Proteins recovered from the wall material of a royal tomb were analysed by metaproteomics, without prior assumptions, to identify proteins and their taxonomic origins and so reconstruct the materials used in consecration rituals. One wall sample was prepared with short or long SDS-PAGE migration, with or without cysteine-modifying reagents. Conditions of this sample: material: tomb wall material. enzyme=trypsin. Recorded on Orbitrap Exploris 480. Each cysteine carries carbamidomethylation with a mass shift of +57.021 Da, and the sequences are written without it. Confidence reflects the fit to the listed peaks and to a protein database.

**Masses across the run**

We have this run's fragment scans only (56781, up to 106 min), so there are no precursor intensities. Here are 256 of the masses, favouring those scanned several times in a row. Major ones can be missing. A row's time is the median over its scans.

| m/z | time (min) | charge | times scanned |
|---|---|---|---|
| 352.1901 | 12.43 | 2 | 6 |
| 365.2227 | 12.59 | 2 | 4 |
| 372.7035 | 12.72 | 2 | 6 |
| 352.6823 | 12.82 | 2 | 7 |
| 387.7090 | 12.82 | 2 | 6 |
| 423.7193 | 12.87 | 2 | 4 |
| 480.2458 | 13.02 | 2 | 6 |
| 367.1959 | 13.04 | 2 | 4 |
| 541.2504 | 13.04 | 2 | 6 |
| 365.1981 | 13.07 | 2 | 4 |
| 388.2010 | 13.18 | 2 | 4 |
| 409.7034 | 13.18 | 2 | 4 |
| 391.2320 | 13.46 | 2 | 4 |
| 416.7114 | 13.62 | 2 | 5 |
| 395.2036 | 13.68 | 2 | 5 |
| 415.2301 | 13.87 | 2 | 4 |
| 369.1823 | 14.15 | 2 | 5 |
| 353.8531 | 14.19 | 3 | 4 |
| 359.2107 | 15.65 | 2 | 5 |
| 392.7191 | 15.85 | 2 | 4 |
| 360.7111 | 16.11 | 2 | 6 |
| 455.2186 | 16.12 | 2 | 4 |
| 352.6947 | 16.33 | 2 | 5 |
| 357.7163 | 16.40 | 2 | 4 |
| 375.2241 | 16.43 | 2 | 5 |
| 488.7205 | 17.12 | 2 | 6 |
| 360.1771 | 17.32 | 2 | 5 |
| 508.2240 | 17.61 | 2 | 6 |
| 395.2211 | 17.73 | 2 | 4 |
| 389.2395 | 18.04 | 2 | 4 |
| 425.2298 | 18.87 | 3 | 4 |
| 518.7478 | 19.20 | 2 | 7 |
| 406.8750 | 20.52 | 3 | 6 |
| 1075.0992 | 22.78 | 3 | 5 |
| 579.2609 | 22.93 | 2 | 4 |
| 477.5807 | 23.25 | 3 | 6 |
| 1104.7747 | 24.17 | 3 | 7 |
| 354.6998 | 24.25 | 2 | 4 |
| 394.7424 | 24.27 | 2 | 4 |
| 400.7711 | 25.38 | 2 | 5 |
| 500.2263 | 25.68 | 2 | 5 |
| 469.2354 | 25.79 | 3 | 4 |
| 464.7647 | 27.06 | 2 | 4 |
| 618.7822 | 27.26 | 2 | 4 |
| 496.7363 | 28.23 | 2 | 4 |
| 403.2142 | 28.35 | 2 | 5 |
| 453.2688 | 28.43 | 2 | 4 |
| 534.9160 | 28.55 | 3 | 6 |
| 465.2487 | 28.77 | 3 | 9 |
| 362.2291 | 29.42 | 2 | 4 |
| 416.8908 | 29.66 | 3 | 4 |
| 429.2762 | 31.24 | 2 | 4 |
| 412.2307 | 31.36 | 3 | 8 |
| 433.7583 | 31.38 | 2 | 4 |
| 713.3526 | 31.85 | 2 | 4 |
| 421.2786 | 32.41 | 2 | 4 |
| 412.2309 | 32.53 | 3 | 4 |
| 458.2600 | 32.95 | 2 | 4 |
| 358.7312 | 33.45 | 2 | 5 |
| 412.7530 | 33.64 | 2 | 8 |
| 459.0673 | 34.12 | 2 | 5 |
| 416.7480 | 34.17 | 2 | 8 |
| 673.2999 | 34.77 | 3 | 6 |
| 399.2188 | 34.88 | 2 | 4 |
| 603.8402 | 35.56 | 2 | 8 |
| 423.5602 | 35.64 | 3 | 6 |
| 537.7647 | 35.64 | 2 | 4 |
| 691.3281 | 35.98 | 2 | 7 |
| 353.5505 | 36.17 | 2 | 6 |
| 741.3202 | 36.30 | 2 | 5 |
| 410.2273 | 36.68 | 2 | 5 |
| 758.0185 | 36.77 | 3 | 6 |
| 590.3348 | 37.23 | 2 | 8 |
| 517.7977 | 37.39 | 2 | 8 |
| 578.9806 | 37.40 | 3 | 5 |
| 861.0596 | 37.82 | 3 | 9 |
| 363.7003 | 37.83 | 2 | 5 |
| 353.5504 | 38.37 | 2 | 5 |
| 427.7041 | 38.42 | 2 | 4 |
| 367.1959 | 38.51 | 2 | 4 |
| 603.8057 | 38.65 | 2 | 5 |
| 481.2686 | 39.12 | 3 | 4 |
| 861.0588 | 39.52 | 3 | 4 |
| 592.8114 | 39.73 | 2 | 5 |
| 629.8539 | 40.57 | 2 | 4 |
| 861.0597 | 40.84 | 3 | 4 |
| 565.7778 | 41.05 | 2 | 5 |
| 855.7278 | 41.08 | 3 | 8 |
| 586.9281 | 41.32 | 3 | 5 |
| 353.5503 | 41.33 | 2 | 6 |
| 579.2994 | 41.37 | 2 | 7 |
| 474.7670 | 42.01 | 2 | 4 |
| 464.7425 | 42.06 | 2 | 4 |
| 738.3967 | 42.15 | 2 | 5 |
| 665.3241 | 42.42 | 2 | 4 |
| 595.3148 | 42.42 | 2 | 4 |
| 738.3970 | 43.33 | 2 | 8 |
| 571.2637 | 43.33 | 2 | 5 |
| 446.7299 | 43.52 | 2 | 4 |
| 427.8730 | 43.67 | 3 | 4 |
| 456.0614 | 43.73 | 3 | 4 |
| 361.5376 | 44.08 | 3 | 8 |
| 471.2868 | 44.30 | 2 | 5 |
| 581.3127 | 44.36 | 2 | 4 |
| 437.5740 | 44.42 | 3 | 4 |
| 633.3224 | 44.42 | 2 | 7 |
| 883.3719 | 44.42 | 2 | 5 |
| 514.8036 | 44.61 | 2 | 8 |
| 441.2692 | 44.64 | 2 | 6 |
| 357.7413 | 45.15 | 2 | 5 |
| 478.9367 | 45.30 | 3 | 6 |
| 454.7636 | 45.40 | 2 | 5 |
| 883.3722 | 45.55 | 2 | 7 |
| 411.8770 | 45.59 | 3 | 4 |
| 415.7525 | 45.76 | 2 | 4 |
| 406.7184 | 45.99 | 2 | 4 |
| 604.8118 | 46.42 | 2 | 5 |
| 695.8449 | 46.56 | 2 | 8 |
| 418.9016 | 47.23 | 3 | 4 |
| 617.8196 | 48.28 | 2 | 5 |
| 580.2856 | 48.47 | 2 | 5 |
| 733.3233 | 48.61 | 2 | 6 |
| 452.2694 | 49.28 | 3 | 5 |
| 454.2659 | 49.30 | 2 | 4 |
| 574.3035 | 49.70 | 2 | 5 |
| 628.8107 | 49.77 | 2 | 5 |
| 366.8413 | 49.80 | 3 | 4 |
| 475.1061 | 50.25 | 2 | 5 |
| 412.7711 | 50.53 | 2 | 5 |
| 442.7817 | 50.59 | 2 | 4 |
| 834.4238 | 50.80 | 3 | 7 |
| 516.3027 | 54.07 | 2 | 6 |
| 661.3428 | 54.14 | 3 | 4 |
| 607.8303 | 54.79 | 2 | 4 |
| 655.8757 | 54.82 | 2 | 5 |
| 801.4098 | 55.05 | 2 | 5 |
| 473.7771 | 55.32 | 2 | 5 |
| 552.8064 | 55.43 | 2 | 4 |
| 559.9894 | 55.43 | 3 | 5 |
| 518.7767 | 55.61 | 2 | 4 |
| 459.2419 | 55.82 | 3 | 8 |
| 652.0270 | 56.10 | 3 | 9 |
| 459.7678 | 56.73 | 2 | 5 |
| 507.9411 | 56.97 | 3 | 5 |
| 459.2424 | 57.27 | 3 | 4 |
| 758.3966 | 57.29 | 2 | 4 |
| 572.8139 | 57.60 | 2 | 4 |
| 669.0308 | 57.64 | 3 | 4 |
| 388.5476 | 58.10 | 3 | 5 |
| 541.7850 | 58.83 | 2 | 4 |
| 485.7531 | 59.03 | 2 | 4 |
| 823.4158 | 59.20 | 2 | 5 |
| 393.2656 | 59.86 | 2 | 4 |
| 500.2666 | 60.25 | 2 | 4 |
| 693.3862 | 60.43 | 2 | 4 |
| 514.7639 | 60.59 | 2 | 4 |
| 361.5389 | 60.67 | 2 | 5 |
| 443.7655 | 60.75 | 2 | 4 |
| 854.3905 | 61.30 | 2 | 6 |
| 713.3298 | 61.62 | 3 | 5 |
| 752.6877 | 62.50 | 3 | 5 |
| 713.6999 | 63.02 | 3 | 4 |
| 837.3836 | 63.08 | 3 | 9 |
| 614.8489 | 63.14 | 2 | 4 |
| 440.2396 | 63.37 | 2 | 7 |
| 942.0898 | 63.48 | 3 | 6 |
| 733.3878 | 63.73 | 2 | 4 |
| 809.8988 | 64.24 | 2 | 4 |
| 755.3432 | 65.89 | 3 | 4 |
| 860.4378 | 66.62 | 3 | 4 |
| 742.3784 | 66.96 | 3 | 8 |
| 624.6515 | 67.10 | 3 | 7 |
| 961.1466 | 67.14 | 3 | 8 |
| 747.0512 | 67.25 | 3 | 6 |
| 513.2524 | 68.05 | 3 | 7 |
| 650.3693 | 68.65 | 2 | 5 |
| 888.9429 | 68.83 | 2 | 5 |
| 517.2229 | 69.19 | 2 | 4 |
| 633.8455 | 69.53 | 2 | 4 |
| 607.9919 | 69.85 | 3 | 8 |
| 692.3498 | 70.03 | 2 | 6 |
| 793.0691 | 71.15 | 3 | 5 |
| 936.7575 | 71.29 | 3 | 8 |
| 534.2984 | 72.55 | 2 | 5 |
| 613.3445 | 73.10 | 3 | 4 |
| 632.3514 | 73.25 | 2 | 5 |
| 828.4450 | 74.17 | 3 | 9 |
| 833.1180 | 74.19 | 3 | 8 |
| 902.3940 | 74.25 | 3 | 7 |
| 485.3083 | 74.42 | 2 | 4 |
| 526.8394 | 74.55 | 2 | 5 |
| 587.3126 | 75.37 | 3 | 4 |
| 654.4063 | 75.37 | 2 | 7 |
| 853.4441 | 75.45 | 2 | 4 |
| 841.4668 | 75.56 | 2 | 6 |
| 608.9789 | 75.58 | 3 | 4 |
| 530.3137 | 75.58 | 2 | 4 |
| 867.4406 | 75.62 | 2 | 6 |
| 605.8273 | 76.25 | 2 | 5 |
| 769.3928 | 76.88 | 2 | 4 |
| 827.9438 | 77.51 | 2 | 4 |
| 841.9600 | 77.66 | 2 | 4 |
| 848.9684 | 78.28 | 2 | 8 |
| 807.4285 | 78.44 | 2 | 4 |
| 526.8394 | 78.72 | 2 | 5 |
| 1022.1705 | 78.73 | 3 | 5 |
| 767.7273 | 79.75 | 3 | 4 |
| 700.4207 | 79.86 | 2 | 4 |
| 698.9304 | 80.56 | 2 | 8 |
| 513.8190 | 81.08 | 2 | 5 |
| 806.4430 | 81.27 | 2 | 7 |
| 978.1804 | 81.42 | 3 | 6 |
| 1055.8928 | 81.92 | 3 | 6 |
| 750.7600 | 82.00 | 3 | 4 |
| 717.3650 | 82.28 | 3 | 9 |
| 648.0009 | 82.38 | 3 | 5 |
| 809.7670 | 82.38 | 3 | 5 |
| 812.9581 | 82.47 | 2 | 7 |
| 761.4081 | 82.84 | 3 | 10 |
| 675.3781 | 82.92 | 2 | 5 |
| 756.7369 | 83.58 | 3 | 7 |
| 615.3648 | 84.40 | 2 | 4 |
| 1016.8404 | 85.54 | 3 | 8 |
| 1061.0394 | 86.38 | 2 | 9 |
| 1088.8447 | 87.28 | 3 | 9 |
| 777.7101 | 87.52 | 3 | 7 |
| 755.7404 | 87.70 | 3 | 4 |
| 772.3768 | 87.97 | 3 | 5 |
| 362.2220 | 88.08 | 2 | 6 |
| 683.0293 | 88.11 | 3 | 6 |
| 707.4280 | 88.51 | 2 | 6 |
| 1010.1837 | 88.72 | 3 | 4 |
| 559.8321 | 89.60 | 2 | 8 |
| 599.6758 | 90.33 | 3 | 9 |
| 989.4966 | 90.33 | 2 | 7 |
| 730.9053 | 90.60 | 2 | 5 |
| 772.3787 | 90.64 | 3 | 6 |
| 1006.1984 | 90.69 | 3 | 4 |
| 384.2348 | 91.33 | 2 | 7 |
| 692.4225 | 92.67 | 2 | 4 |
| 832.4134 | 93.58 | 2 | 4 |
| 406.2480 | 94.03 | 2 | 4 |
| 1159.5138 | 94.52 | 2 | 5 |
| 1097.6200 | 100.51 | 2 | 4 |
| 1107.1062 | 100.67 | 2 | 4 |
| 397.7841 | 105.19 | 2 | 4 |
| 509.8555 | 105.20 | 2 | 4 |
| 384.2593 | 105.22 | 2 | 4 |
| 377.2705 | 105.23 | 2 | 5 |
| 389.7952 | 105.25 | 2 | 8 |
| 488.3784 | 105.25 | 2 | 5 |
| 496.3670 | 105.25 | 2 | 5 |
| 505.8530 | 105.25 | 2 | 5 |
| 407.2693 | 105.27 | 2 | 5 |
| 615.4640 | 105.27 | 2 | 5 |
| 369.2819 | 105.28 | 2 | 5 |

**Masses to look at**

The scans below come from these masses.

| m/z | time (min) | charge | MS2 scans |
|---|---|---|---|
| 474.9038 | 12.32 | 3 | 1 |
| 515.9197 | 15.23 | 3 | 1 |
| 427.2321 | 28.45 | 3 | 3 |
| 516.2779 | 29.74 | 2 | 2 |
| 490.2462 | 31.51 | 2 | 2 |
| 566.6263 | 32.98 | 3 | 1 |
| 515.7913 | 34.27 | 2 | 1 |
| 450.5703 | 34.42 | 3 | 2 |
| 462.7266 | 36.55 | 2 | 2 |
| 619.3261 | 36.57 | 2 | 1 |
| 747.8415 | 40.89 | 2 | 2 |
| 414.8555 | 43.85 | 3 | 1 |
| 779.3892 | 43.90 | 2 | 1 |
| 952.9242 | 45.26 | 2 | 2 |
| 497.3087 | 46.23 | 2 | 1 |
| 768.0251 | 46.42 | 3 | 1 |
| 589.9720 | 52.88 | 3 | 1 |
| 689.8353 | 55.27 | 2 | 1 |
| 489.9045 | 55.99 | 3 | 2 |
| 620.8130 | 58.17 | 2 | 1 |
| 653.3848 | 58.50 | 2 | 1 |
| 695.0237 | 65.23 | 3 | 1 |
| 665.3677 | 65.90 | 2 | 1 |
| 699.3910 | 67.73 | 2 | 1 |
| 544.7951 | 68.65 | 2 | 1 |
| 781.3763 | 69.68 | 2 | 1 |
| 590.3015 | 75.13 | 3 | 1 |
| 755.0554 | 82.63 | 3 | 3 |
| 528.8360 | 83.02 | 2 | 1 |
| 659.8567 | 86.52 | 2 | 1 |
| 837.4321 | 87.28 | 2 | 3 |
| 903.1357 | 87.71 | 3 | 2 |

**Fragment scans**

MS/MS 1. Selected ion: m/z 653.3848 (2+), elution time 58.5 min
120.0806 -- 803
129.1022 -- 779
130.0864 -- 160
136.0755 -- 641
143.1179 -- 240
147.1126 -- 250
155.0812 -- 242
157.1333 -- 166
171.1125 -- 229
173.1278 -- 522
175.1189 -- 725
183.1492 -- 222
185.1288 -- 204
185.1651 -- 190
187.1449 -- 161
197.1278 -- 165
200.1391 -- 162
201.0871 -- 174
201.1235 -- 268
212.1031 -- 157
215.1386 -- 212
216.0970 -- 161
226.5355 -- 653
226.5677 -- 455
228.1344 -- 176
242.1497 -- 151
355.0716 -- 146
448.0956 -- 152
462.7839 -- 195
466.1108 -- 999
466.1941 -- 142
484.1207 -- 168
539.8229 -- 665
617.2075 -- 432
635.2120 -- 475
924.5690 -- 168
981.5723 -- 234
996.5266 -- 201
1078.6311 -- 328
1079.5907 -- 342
Peak identities:
175.1189,y1
924.5690,y9
462.7839,y9^2
981.5723,y10
1078.6311,y11
539.8229,y11^2
228.1344,b3
200.1391,a3
Top candidate: GAVPGPNGGLVLVR (prob. 90%)

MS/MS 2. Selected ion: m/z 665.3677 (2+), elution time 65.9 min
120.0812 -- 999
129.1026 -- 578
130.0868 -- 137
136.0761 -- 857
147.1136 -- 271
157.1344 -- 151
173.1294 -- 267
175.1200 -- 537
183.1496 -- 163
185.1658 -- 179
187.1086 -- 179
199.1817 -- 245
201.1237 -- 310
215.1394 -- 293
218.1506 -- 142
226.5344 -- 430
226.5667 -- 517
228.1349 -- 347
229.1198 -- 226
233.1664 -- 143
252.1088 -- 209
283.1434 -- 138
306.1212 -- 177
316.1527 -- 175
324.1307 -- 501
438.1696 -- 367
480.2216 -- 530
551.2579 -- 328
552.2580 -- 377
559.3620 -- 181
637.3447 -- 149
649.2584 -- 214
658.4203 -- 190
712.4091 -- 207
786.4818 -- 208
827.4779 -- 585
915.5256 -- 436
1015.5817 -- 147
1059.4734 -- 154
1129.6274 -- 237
Peak identities:
175.1200,y1
559.3620,y5
658.4203,y6
786.4818,y7
915.5256,y8
1129.6274,y10
201.1237,b2
316.1527,b3
173.1294,a2
Top candidate: VTDVEQVSAILR (prob. 90%)

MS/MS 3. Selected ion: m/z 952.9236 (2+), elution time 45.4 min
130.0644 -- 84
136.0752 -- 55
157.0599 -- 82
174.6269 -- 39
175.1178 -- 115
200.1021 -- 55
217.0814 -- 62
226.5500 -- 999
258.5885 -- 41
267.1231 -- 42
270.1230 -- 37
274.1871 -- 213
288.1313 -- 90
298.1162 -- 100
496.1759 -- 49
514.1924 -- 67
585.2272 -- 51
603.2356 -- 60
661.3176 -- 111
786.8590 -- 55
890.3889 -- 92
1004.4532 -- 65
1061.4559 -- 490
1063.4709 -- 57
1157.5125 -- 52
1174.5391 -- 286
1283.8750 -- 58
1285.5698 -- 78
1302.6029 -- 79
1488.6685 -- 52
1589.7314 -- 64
Peak identities: none
Top candidate: not identified

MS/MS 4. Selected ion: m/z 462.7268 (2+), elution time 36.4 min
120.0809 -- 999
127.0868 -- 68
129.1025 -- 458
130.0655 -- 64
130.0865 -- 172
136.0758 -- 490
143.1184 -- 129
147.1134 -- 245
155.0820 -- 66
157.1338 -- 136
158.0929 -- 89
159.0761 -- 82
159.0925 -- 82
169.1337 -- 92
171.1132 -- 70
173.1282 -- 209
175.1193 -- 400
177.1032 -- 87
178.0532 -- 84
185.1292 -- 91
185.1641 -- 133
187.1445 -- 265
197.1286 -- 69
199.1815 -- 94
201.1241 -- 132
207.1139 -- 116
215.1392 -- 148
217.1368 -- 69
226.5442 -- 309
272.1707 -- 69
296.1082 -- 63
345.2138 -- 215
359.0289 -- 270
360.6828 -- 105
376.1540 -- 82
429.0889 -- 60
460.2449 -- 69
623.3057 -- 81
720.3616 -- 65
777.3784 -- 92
Peak identities:
147.1134,y1
345.2138,y3
460.2449,y4
623.3057,y5
720.3616,y6
360.6828,y6^2
777.3784,y7
129.1025,y1-18
130.0865,y1-17
177.1032,a2
376.1540,int PYD
120.0809,immonium F
136.0758,immonium Y
Top candidate: FGPYDPTK (prob. 99%)

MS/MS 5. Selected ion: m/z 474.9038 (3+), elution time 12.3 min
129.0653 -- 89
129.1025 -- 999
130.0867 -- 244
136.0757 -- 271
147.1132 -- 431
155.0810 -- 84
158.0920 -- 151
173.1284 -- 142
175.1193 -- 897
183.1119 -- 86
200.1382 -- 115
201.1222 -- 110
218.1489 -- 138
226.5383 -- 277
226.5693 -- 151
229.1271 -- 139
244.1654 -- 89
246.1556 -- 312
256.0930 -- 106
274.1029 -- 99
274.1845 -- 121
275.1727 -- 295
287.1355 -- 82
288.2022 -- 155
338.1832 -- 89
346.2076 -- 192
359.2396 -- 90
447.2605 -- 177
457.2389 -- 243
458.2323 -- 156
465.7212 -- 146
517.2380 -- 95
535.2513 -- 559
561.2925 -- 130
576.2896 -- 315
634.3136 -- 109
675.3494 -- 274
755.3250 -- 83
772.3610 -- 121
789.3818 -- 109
Peak identities:
147.1132,y1
218.1489,y2
275.1727,y3
346.2076,y4
447.2605,y5
561.2925,y6
675.3494,y7
789.3818,y8
200.1382,b2
535.2513,b5
634.3136,b6
129.1025,y1-18
130.0867,y1-17
201.1222,y2-17
772.3610,y8-17
183.1119,b2-17
517.2380,b5-18
129.0653,int AG
287.1355,int NTA
136.0757,immonium Y
Top candidate: KAGYDVNNNTAGAK (prob. 99%)

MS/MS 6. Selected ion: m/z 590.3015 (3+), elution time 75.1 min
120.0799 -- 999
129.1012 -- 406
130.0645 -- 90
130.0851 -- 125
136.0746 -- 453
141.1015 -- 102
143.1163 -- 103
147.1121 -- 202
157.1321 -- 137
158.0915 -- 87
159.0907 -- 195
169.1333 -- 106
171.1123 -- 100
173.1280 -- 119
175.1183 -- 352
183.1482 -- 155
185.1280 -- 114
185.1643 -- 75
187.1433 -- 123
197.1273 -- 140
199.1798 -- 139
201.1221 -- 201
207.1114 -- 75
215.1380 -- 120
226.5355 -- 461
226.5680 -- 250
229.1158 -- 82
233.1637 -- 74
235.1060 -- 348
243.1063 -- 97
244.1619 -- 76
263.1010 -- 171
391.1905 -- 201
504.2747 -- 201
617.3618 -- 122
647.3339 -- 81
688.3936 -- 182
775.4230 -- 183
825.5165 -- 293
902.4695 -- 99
Peak identities:
175.1183,y1
391.1905,y3
504.2747,y4
617.3618,y5
688.3936,y6
775.4230,y7
647.3339,y11^2
263.1010,b2
158.0915,y1-17
235.1060,a2
120.0799,immonium F
Top candidate: DFVNKDQFSALLSER (prob. 99%)

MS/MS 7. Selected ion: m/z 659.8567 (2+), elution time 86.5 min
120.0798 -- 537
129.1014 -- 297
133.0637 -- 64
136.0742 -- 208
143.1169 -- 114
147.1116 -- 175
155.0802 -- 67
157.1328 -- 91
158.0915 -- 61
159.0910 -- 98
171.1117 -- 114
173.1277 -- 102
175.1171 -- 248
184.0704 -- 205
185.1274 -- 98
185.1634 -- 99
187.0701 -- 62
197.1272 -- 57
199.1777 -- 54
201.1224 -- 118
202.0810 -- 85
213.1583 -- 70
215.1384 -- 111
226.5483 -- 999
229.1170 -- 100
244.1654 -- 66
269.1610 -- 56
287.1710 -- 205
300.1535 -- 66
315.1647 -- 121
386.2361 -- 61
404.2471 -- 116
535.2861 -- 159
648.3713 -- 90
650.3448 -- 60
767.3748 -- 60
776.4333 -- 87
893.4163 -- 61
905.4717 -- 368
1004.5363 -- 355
Peak identities:
147.1116,y1
404.2471,y4
535.2861,y5
648.3713,y6
776.4333,y7
905.4717,y8
1004.5363,y9
202.0810,b3
315.1647,b4
129.1014,y1-18
386.2361,y4-18
184.0704,b3-18
287.1710,a4
Top candidate: GSGLVEQLMGSLK (prob. 99%)

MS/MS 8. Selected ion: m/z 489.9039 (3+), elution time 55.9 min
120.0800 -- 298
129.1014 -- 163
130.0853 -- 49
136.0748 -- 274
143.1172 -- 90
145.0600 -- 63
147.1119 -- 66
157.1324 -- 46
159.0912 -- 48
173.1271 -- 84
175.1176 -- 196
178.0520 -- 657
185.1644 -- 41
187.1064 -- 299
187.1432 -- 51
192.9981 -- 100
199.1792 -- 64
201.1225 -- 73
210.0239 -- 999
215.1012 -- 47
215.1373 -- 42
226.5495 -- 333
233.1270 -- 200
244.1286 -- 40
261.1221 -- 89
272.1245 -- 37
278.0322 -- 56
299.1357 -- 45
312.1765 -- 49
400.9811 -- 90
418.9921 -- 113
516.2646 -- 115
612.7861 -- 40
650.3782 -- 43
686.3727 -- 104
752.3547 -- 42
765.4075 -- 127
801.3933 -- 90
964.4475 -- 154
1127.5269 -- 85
Peak identities:
175.1176,y1
312.1765,y2
516.2646,y4
686.3727,y6
801.3933,y7
964.4475,y8
1127.5269,y9
612.7861,y10^2
145.0600,b2
244.1286,b3
120.0800,immonium F
136.0748,immonium Y
Top candidate: SGVPYYDGLGFHR (prob. 99%)

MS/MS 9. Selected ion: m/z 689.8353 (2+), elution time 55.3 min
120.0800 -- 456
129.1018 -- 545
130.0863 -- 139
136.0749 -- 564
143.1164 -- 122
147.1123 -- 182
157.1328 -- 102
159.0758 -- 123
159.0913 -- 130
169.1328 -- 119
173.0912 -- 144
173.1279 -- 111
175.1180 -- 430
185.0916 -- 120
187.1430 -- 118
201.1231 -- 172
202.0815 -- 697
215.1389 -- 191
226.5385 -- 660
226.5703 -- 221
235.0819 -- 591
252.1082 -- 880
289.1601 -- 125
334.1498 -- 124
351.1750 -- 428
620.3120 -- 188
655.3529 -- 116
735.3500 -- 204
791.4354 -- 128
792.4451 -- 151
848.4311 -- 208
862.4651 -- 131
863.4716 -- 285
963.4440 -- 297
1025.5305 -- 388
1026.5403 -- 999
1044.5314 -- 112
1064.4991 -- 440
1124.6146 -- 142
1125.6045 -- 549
Peak identities:
175.1180,y1
620.3120,y5
735.3500,y6
848.4311,y7
963.4440,y8
1064.4991,y9
202.0815,b2
Top candidate: SNITDLDACITR (prob. 99%)

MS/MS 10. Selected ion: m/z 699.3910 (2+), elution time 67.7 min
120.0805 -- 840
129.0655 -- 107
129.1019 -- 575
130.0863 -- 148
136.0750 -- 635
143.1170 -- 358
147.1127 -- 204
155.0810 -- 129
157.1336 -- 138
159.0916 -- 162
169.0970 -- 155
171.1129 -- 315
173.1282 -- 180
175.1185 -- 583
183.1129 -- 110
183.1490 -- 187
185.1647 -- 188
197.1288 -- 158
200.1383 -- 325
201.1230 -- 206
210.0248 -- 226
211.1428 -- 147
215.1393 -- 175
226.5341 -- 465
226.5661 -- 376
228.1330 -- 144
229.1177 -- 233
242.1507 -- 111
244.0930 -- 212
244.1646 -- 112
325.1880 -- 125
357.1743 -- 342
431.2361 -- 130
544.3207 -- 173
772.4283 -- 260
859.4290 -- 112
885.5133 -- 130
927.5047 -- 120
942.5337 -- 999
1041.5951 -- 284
Peak identities:
175.1185,y1
431.2361,y4
544.3207,y5
772.4283,y7
885.5133,y8
942.5337,y9
1041.5951,y10
229.1177,b2
357.1743,b3
201.1230,a2
Top candidate: LDQVGLEVLGQAR (prob. 99%)

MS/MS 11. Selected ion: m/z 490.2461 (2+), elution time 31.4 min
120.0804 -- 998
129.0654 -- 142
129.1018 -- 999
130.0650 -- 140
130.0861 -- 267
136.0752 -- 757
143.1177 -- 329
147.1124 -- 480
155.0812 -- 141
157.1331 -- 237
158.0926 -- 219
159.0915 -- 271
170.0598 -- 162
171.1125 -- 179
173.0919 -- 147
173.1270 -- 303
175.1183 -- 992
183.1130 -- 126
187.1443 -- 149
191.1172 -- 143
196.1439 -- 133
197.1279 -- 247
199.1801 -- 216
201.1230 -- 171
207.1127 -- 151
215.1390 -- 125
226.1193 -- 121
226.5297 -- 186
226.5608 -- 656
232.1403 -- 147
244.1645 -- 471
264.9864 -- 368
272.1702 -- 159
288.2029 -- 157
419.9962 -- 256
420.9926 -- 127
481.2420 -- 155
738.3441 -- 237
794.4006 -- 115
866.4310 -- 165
Peak identities:
175.1183,y1
232.1403,y2
738.3441,y6
158.0926,y1-17
481.2420,precursor-18^2
120.0804,immonium F
Top candidate: QLTEEFGR (prob. 40%)

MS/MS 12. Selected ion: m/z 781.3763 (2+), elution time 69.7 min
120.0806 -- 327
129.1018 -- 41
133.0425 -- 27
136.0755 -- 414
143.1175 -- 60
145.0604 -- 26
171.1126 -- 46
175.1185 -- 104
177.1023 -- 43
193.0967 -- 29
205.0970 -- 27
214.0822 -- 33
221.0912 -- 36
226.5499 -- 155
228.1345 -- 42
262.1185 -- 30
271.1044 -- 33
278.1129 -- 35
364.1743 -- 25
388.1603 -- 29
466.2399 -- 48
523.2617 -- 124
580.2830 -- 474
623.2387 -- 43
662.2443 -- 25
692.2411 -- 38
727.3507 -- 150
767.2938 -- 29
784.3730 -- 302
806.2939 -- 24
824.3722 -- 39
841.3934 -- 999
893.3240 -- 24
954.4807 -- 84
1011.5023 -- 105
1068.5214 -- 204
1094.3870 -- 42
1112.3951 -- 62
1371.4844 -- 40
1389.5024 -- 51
Peak identities:
523.2617,y10^2
129.1018,y1-18
Top candidate: SAQETADAIAAAWEK (prob. 60%)

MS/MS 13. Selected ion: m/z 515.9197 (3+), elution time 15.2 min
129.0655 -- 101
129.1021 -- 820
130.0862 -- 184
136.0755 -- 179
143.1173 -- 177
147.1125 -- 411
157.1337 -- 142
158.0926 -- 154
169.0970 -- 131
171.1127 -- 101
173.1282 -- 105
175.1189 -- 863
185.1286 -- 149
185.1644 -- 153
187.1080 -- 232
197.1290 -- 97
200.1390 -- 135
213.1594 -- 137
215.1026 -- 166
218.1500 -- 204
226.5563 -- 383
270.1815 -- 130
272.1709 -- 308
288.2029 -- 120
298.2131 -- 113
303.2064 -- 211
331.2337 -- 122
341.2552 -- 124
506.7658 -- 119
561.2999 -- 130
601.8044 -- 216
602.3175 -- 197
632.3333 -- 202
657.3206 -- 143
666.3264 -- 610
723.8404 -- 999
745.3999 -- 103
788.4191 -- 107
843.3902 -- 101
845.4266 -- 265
Peak identities:
175.1189,y1
845.4266,y8
601.8044,y11^2
666.3264,y12^2
723.8404,y13^2
215.1026,b2
158.0926,y1-17
657.3206,y12-18^2
187.1080,a2
Top candidate: VDENSRPVGSCVAR (prob. 90%)

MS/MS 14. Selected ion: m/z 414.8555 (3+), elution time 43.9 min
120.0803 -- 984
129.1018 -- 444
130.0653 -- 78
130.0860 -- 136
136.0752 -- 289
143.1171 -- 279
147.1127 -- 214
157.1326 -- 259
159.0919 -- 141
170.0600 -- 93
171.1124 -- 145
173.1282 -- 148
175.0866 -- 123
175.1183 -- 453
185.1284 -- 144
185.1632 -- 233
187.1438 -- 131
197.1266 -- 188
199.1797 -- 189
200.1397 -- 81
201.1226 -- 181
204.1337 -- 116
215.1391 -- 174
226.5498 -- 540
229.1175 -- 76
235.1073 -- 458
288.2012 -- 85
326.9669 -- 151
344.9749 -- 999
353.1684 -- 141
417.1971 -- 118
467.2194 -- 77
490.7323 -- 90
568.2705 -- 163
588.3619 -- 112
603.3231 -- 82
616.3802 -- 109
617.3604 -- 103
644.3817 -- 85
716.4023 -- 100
Peak identities:
175.1183,y1
467.2194,y3
568.2705,y4
353.1684,y5^2
417.1971,y7^2
490.7323,y8^2
235.1073,a2
120.0803,immonium F
136.0752,immonium Y
Top candidate: DFFGAHTYQ(+0.98)R (prob. 85%)

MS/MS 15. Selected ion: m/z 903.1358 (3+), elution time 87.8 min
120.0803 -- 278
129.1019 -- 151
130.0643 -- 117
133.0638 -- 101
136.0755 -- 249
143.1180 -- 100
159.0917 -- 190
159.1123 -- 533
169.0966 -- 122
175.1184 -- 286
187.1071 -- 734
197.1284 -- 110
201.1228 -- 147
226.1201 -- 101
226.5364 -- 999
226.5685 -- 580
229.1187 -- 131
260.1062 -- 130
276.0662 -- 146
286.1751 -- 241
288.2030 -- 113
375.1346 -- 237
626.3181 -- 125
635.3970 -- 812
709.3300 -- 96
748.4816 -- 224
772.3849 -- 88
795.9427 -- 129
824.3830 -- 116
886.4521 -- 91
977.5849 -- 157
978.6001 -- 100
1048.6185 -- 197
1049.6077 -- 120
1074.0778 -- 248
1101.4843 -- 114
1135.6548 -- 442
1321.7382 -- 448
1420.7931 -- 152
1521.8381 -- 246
Peak identities:
175.1184,y1
288.2030,y2
635.3970,y5
748.4816,y6
977.5849,y8
1048.6185,y9
1135.6548,y10
1321.7382,y11
1420.7931,y12
1521.8381,y13
1074.0778,y19^2
187.1071,b2
286.1751,b3
169.0966,b2-18
159.1123,a2
201.1228,int TV
260.1062,int VC
276.0662,int CD
375.1346,int VCD
159.0917,immonium W
Top candidate: SVVCDPTGEQITVWSATQIPHILR (prob. 99%)

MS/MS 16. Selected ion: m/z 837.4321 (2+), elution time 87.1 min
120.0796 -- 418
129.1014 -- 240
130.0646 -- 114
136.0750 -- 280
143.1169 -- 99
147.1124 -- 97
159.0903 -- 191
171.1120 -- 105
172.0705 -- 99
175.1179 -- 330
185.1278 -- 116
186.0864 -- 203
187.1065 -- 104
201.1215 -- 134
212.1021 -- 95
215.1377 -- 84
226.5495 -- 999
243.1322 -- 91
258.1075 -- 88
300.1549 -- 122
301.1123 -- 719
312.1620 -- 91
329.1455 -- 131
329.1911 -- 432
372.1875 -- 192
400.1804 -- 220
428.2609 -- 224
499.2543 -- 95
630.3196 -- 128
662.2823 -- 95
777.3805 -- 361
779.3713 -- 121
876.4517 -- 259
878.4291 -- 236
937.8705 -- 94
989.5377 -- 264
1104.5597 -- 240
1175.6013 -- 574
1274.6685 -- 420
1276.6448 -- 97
Peak identities:
175.1179,y1
329.1911,y3
428.2609,y4
630.3196,y6
777.3805,y7
876.4517,y8
989.5377,y9
1104.5597,y10
1175.6013,y11
1274.6685,y12
186.0864,b2
301.1123,b3
400.1804,b4
312.1620,y3-17
372.1875,a4
143.1169,int VA-28
171.1120,int VA
300.1549,int ADL
329.1455,int NDV
120.0796,immonium F
Top candidate: ANDVVADLVFSDVPGR (prob. 99%)

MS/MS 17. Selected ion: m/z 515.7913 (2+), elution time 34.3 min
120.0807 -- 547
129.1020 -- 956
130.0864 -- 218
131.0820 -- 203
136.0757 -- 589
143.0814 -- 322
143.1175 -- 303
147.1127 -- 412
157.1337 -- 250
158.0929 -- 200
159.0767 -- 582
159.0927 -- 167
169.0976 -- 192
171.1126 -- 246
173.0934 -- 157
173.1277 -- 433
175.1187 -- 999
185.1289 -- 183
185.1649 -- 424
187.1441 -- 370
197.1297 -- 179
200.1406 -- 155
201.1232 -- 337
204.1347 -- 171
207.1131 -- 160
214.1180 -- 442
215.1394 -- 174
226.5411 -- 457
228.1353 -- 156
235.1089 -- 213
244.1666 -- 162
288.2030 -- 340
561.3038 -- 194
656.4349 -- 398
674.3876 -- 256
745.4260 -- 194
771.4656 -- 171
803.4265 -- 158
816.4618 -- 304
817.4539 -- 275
Peak identities:
147.1127,y1
656.4349,y6
771.4656,y7
159.0767,b2
129.1020,y1-18
130.0864,y1-17
131.0820,a2
Top candidate: TGTDPVVTLK (prob. 90%)

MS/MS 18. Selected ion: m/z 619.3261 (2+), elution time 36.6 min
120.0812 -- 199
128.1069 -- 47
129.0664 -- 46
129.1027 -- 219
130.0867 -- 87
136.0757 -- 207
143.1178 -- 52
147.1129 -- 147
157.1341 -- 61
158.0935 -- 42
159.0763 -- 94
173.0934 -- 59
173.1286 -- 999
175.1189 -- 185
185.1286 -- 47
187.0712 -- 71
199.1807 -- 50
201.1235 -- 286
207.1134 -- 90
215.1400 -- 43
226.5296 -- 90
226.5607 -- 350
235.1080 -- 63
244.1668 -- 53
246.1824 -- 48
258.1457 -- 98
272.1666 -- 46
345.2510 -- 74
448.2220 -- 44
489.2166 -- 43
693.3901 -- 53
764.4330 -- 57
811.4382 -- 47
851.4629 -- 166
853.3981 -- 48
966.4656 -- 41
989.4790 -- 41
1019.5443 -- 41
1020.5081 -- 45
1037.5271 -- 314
Peak identities:
147.1129,y1
246.1824,y2
345.2510,y3
693.3901,y6
764.4330,y7
851.4629,y8
1037.5271,y10
201.1235,b2
258.1457,b3
129.1027,y1-18
130.0867,y1-17
1020.5081,y10-17
173.1286,a2
159.0763,int SA
187.0712,int GE
207.1134,int YA-28
235.1080,int YA
448.2220,int NYAV
136.0757,immonium Y
Top candidate: SLGESANYAVVK (prob. 99%)

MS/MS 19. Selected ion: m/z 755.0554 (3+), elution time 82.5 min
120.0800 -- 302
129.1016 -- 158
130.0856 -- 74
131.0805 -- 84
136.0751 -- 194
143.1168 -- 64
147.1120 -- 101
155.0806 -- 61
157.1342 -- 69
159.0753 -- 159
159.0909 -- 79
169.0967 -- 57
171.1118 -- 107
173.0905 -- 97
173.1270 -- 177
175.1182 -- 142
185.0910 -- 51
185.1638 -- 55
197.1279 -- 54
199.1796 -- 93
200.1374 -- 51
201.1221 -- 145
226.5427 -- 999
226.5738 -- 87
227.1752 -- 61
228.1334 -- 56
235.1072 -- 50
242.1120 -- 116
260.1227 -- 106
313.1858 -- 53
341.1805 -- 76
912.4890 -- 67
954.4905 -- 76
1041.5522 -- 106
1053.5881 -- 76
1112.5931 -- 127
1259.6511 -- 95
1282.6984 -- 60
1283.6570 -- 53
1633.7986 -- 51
Peak identities:
147.1120,y1
1041.5522,y9
1112.5931,y10
1259.6511,y11
1633.7986,y15
159.0753,b2
260.1227,b3
129.1016,y1-18
130.0856,y1-17
242.1120,b3-18
341.1805,b4-18
131.0805,a2
120.0800,immonium F
Top candidate: SATVTAVTDSAFASLSHEDLLK (prob. 90%)

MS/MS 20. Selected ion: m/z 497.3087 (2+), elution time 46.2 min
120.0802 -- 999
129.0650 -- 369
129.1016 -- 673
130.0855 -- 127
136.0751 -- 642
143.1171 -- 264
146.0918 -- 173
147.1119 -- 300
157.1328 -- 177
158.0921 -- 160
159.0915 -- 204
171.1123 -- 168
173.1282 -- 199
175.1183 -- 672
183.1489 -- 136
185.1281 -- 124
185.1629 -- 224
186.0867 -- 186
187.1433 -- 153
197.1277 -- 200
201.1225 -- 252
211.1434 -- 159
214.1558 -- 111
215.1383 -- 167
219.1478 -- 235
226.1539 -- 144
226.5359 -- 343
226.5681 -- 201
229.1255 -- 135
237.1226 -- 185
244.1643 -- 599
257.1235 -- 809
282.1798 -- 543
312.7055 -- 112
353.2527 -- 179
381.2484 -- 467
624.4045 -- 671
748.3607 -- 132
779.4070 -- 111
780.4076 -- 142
Peak identities:
147.1119,y1
244.1643,y2
624.4045,y6
312.7055,y6^2
129.0650,b2
257.1235,b3
129.1016,y1-18
130.0855,y1-17
226.1539,y2-18
229.1255,a3
282.1798,int PLA
381.2484,int PLAV
Top candidate: AGQIPLAVPK (prob. 99%)

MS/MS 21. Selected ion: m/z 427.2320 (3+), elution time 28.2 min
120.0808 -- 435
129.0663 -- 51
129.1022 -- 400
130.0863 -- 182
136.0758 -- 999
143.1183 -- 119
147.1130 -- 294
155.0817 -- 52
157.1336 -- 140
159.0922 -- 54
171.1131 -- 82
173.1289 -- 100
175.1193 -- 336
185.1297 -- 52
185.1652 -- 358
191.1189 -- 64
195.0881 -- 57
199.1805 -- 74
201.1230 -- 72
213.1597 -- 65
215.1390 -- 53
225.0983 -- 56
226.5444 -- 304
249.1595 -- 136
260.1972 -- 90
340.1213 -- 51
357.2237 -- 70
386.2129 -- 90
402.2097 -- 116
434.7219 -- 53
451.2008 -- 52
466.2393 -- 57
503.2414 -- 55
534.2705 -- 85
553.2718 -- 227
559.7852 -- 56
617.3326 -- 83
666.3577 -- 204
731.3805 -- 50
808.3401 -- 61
Peak identities:
147.1130,y1
260.1972,y2
617.3326,y5
731.3805,y6
434.7219,y7^2
534.2705,y10^2
213.1597,b2
129.1022,y1-18
130.0863,y1-17
185.1652,a2
Top candidate: LVAAGHNPMEIK (prob. 95%)

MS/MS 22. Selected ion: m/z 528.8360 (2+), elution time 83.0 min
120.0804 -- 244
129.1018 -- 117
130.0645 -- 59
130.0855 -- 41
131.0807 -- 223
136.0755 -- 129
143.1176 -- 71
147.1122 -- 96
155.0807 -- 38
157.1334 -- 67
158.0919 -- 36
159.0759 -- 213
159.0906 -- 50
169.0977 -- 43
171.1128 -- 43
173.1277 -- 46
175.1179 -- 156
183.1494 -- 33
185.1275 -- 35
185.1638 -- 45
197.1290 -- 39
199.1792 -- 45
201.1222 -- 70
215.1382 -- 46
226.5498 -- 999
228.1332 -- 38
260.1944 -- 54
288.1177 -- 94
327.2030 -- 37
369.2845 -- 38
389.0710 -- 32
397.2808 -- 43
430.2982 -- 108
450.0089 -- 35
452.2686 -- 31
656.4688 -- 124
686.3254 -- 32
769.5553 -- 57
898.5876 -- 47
Peak identities:
147.1122,y1
260.1944,y2
430.2982,y4
656.4688,y6
769.5553,y7
898.5876,y8
159.0759,b2
288.1177,b3
129.1018,y1-18
130.0855,y1-17
131.0807,a2
397.2808,int ILLG
Top candidate: SAEILLGLLK (prob. 99%)

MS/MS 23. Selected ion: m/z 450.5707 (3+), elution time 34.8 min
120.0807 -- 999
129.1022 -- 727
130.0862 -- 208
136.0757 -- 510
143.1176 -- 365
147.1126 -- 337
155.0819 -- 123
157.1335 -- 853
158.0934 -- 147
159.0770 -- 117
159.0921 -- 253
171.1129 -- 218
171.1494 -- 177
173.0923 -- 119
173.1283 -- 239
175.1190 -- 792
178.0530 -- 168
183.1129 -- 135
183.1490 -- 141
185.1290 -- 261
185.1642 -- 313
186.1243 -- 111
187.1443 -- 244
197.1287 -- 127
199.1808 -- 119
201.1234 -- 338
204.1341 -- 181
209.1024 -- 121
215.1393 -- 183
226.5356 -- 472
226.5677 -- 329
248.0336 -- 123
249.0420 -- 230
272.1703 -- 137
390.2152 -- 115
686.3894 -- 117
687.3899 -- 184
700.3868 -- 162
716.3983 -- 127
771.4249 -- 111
Peak identities:
147.1126,y1
204.1341,y2
390.2152,y3
700.3868,y7
771.4249,y8
185.1290,b2
129.1022,y1-18
130.0862,y1-17
186.1243,y2-18
157.1335,a2
159.0921,immonium W
Top candidate: ALDAAHAAAPAWGK (prob. 90%)

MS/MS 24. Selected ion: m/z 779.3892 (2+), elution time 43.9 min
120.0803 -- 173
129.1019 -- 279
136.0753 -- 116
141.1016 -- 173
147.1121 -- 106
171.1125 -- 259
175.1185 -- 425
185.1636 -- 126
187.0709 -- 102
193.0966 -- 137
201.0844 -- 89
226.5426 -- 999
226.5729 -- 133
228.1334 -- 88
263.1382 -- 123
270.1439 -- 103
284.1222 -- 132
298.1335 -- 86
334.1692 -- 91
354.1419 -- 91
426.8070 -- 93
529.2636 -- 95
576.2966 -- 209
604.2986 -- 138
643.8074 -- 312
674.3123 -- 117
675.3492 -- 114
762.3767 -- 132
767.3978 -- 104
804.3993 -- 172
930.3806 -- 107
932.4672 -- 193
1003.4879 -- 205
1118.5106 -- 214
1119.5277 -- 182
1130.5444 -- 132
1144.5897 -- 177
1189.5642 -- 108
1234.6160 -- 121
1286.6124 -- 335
Peak identities:
175.1185,y1
576.2966,y5
675.3492,y6
804.3993,y7
932.4672,y8
1003.4879,y9
1118.5106,y10
1189.5642,y11
1286.6124,y12
643.8074,y12^2
171.1125,b2
270.1439,int ATP
284.1222,int PAD
Top candidate: VATPADAQEVCGAIR (prob. 99%)

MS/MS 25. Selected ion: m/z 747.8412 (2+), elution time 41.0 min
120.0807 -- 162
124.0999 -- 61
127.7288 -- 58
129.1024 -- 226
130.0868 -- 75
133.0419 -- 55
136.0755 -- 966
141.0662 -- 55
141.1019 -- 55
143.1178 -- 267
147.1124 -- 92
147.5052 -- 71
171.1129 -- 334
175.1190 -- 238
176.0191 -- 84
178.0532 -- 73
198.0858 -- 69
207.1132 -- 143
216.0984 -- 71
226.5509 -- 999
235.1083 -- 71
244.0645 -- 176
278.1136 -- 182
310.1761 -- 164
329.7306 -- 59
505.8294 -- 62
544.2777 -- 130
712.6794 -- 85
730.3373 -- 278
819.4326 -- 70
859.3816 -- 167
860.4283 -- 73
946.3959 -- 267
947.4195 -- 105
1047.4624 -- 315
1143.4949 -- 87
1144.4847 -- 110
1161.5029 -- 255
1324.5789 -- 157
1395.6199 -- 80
Peak identities:
147.1124,y1
310.1761,y2
544.2777,y4
730.3373,y6
859.3816,y7
1047.4624,y9
1161.5029,y10
1324.5789,y11
1395.6199,y12
171.1129,b2
129.1024,y1-18
130.0868,y1-17
1143.4949,y10-18
1144.4847,y10-17
143.1178,a2
198.0858,int NT-18
207.1132,int AY-28
216.0984,int NT
235.1083,int AY
278.1136,int YN
120.0807,immonium F
136.0755,immonium Y
Top candidate: VAYNTSEGESFYK (prob. 99%)

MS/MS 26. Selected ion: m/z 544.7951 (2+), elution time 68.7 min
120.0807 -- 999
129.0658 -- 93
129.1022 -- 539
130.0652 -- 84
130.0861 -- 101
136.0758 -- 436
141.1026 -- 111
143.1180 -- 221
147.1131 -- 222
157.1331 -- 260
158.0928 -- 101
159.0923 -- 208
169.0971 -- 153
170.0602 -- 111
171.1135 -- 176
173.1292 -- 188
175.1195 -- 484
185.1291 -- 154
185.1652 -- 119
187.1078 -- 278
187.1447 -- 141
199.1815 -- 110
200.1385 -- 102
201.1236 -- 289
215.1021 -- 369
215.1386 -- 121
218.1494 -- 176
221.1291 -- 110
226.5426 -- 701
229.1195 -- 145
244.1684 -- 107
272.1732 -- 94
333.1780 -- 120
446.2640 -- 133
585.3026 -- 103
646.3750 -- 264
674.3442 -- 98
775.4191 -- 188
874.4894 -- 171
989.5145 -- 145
Peak identities:
147.1131,y1
218.1494,y2
333.1780,y3
446.2640,y4
646.3750,y6
775.4191,y7
874.4894,y8
989.5145,y9
215.1021,b2
129.1022,y1-18
130.0861,y1-17
200.1385,y2-18
201.1236,y2-17
187.1078,a2
Top candidate: VDVESILDAK (prob. 99%)

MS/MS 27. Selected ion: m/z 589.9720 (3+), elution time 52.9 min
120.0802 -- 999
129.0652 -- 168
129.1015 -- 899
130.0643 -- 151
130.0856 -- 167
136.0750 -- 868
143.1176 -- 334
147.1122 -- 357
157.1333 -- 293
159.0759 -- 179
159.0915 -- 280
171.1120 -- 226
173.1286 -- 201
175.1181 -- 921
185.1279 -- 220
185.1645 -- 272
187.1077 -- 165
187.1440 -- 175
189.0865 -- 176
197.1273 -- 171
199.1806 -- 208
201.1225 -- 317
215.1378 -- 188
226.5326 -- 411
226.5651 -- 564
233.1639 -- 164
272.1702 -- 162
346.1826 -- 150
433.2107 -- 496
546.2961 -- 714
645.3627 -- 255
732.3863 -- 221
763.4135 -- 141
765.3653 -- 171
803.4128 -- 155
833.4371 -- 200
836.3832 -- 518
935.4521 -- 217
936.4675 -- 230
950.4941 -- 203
Peak identities:
175.1181,y1
346.1826,y3
433.2107,y4
546.2961,y5
645.3627,y6
732.3863,y7
833.4371,y8
171.1120,b2
836.3832,b8
935.4521,b9
143.1176,a2
Top candidate: AVNDHDLAVTSVLSGNR (prob. 99%)

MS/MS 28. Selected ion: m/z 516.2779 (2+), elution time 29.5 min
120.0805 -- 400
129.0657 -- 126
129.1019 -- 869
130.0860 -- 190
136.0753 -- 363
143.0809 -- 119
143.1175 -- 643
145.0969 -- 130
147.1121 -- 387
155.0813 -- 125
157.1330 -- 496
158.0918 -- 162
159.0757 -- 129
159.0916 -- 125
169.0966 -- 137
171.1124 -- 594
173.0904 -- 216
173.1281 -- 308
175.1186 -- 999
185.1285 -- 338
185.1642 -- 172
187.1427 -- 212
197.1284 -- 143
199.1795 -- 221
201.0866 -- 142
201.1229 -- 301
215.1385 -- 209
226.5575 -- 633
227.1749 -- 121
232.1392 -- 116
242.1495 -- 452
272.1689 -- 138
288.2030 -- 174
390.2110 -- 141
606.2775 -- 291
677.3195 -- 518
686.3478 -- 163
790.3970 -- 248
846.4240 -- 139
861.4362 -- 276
Peak identities:
175.1186,y1
232.1392,y2
390.2110,y4
606.2775,y6
677.3195,y7
790.3970,y8
861.4362,y9
171.1124,b2
242.1495,b3
158.0918,y1-17
143.1175,a2
Top candidate: GIALATDASGR (prob. 99%)

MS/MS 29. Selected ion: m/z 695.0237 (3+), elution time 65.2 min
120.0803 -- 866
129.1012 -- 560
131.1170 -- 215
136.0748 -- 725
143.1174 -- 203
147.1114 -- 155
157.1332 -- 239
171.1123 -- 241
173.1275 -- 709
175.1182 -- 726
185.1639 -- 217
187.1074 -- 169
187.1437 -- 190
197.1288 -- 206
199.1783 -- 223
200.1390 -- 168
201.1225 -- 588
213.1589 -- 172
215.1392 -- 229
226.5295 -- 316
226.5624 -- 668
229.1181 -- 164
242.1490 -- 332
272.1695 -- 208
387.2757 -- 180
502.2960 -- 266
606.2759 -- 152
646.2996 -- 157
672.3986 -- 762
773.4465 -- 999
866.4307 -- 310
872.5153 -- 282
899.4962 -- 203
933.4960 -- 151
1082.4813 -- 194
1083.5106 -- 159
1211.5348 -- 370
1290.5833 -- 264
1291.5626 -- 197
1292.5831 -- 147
Peak identities:
175.1182,y1
387.2757,y3
502.2960,y4
672.3986,y6
773.4465,y7
872.5153,y8
242.1490,b2
866.4307,b7
1082.4813,b9
1211.5348,b10
606.2759,b10^2
1292.5831,b11-18
Top candidate: LQVEHCVSEEVTGIDLVR (prob. 99%)

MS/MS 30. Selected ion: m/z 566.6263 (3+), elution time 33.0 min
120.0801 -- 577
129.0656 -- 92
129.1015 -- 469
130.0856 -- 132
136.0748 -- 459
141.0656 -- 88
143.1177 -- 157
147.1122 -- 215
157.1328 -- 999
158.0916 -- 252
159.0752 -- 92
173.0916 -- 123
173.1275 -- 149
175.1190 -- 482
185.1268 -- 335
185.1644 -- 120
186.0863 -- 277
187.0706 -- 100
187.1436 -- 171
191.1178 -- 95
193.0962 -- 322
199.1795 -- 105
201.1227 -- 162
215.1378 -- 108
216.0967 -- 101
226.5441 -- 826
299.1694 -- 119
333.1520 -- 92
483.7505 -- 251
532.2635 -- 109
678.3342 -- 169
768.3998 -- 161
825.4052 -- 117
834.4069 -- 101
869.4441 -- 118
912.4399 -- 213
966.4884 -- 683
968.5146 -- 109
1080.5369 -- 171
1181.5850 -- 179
Peak identities:
175.1190,y1
869.4441,y7
966.4884,y8
483.7505,y8^2
1080.5369,y9
1181.5850,y10
185.1268,b2
299.1694,b3
158.0916,y1-17
532.2635,y9-17^2
157.1328,a2
186.0863,int NA
216.0967,int TN
333.1520,int NAF
120.0801,immonium F
136.0748,immonium Y
Top candidate: AINAFTNPSTNSYK(+14.02)R (prob. 65%)

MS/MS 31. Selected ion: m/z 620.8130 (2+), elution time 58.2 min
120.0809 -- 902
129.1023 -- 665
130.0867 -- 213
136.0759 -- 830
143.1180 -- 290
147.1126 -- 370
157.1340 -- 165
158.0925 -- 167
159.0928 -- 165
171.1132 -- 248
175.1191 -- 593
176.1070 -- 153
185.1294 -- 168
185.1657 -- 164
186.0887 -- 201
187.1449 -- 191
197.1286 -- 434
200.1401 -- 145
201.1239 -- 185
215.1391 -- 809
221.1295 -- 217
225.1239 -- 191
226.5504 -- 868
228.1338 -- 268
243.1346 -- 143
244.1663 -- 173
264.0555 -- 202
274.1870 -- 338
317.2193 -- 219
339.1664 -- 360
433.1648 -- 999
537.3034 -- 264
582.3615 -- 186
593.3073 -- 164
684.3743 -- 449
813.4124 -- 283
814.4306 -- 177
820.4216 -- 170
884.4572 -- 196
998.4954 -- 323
Peak identities:
147.1126,y1
317.2193,y3
537.3034,y5
684.3743,y6
813.4124,y7
884.4572,y8
998.4954,y9
243.1346,b2
129.1023,y1-18
130.0867,y1-17
225.1239,b2-18
339.1664,b3-18
215.1391,a2
143.1180,int GI-28
158.0925,int NA-28
171.1132,int GI
186.0887,int NA
200.1401,int LN-28
228.1338,int LN
120.0809,immonium F
136.0759,immonium Y
Top candidate: ELNAEFGYGIK (prob. 99%)

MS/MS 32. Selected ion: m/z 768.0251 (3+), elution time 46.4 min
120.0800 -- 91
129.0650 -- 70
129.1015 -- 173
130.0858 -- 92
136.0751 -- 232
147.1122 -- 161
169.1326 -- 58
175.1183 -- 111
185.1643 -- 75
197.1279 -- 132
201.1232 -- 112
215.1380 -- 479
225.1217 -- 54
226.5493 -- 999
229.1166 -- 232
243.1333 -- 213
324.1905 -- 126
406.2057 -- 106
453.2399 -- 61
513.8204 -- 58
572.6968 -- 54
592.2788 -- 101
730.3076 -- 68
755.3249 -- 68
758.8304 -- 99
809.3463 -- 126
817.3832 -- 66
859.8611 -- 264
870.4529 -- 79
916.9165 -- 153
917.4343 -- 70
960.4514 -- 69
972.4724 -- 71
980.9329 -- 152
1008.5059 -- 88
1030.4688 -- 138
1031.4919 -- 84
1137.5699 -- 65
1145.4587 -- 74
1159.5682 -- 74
Peak identities:
147.1122,y1
406.2057,y3
592.2788,y5
755.3249,y6
1145.4587,y9
730.3076,y12^2
758.8304,y13^2
809.3463,y14^2
859.8611,y15^2
980.9329,y17^2
1030.4688,y18^2
243.1333,b2
129.1015,y1-18
130.0858,y1-17
225.1217,b2-18
324.1905,b3-18
453.2399,b4-18
215.1380,a2
201.1232,int VE-28
229.1166,int VE
136.0751,immonium Y
Top candidate: EIVEITTGGEKCETYADCVK (prob. 99%)

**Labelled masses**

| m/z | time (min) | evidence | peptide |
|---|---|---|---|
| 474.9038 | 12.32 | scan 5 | KAGYDVNNNTAGAK |
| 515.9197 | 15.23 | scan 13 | VDENSRPVGSCVAR |
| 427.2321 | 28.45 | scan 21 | LVAAGHNPMEIK |
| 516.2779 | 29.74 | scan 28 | GIALATDASGR |
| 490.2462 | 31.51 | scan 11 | QLTEEFGR (only a guess) |
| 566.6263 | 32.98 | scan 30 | AINAFTNPSTNSYK(+14.02)R (uncertain) |
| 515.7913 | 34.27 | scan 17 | TGTDPVVTLK |
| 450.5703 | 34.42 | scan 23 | ALDAAHAAAPAWGK |
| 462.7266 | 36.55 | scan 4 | FGPYDPTK |
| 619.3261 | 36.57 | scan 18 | SLGESANYAVVK |
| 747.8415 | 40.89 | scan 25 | VAYNTSEGESFYK |
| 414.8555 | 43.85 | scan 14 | DFFGAHTYQ(+0.98)R |
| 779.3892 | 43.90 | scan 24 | VATPADAQEVCGAIR |
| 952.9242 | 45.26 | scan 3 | unknown |
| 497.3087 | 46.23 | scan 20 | AGQIPLAVPK |
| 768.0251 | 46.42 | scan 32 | EIVEITTGGEKCETYADCVK |
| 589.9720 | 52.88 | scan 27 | AVNDHDLAVTSVLSGNR |
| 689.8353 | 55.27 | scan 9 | SNITDLDACITR |
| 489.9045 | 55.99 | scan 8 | SGVPYYDGLGFHR |
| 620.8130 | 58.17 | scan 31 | ELNAEFGYGIK |
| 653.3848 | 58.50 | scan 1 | GAVPGPNGGLVLVR |
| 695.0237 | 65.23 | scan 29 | LQVEHCVSEEVTGIDLVR |
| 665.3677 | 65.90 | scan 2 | VTDVEQVSAILR |
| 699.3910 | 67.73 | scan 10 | LDQVGLEVLGQAR |
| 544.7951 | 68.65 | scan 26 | VDVESILDAK |
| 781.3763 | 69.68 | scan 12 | SAQETADAIAAAWEK (uncertain) |
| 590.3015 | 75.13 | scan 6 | DFVNKDQFSALLSER |
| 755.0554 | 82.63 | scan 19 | SATVTAVTDSAFASLSHEDLLK |
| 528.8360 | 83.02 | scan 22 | SAEILLGLLK |
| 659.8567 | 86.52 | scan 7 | GSGLVEQLMGSLK |
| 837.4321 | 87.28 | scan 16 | ANDVVADLVFSDVPGR |
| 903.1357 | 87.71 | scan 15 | SVVCDPTGEQITVWSATQIPHILR |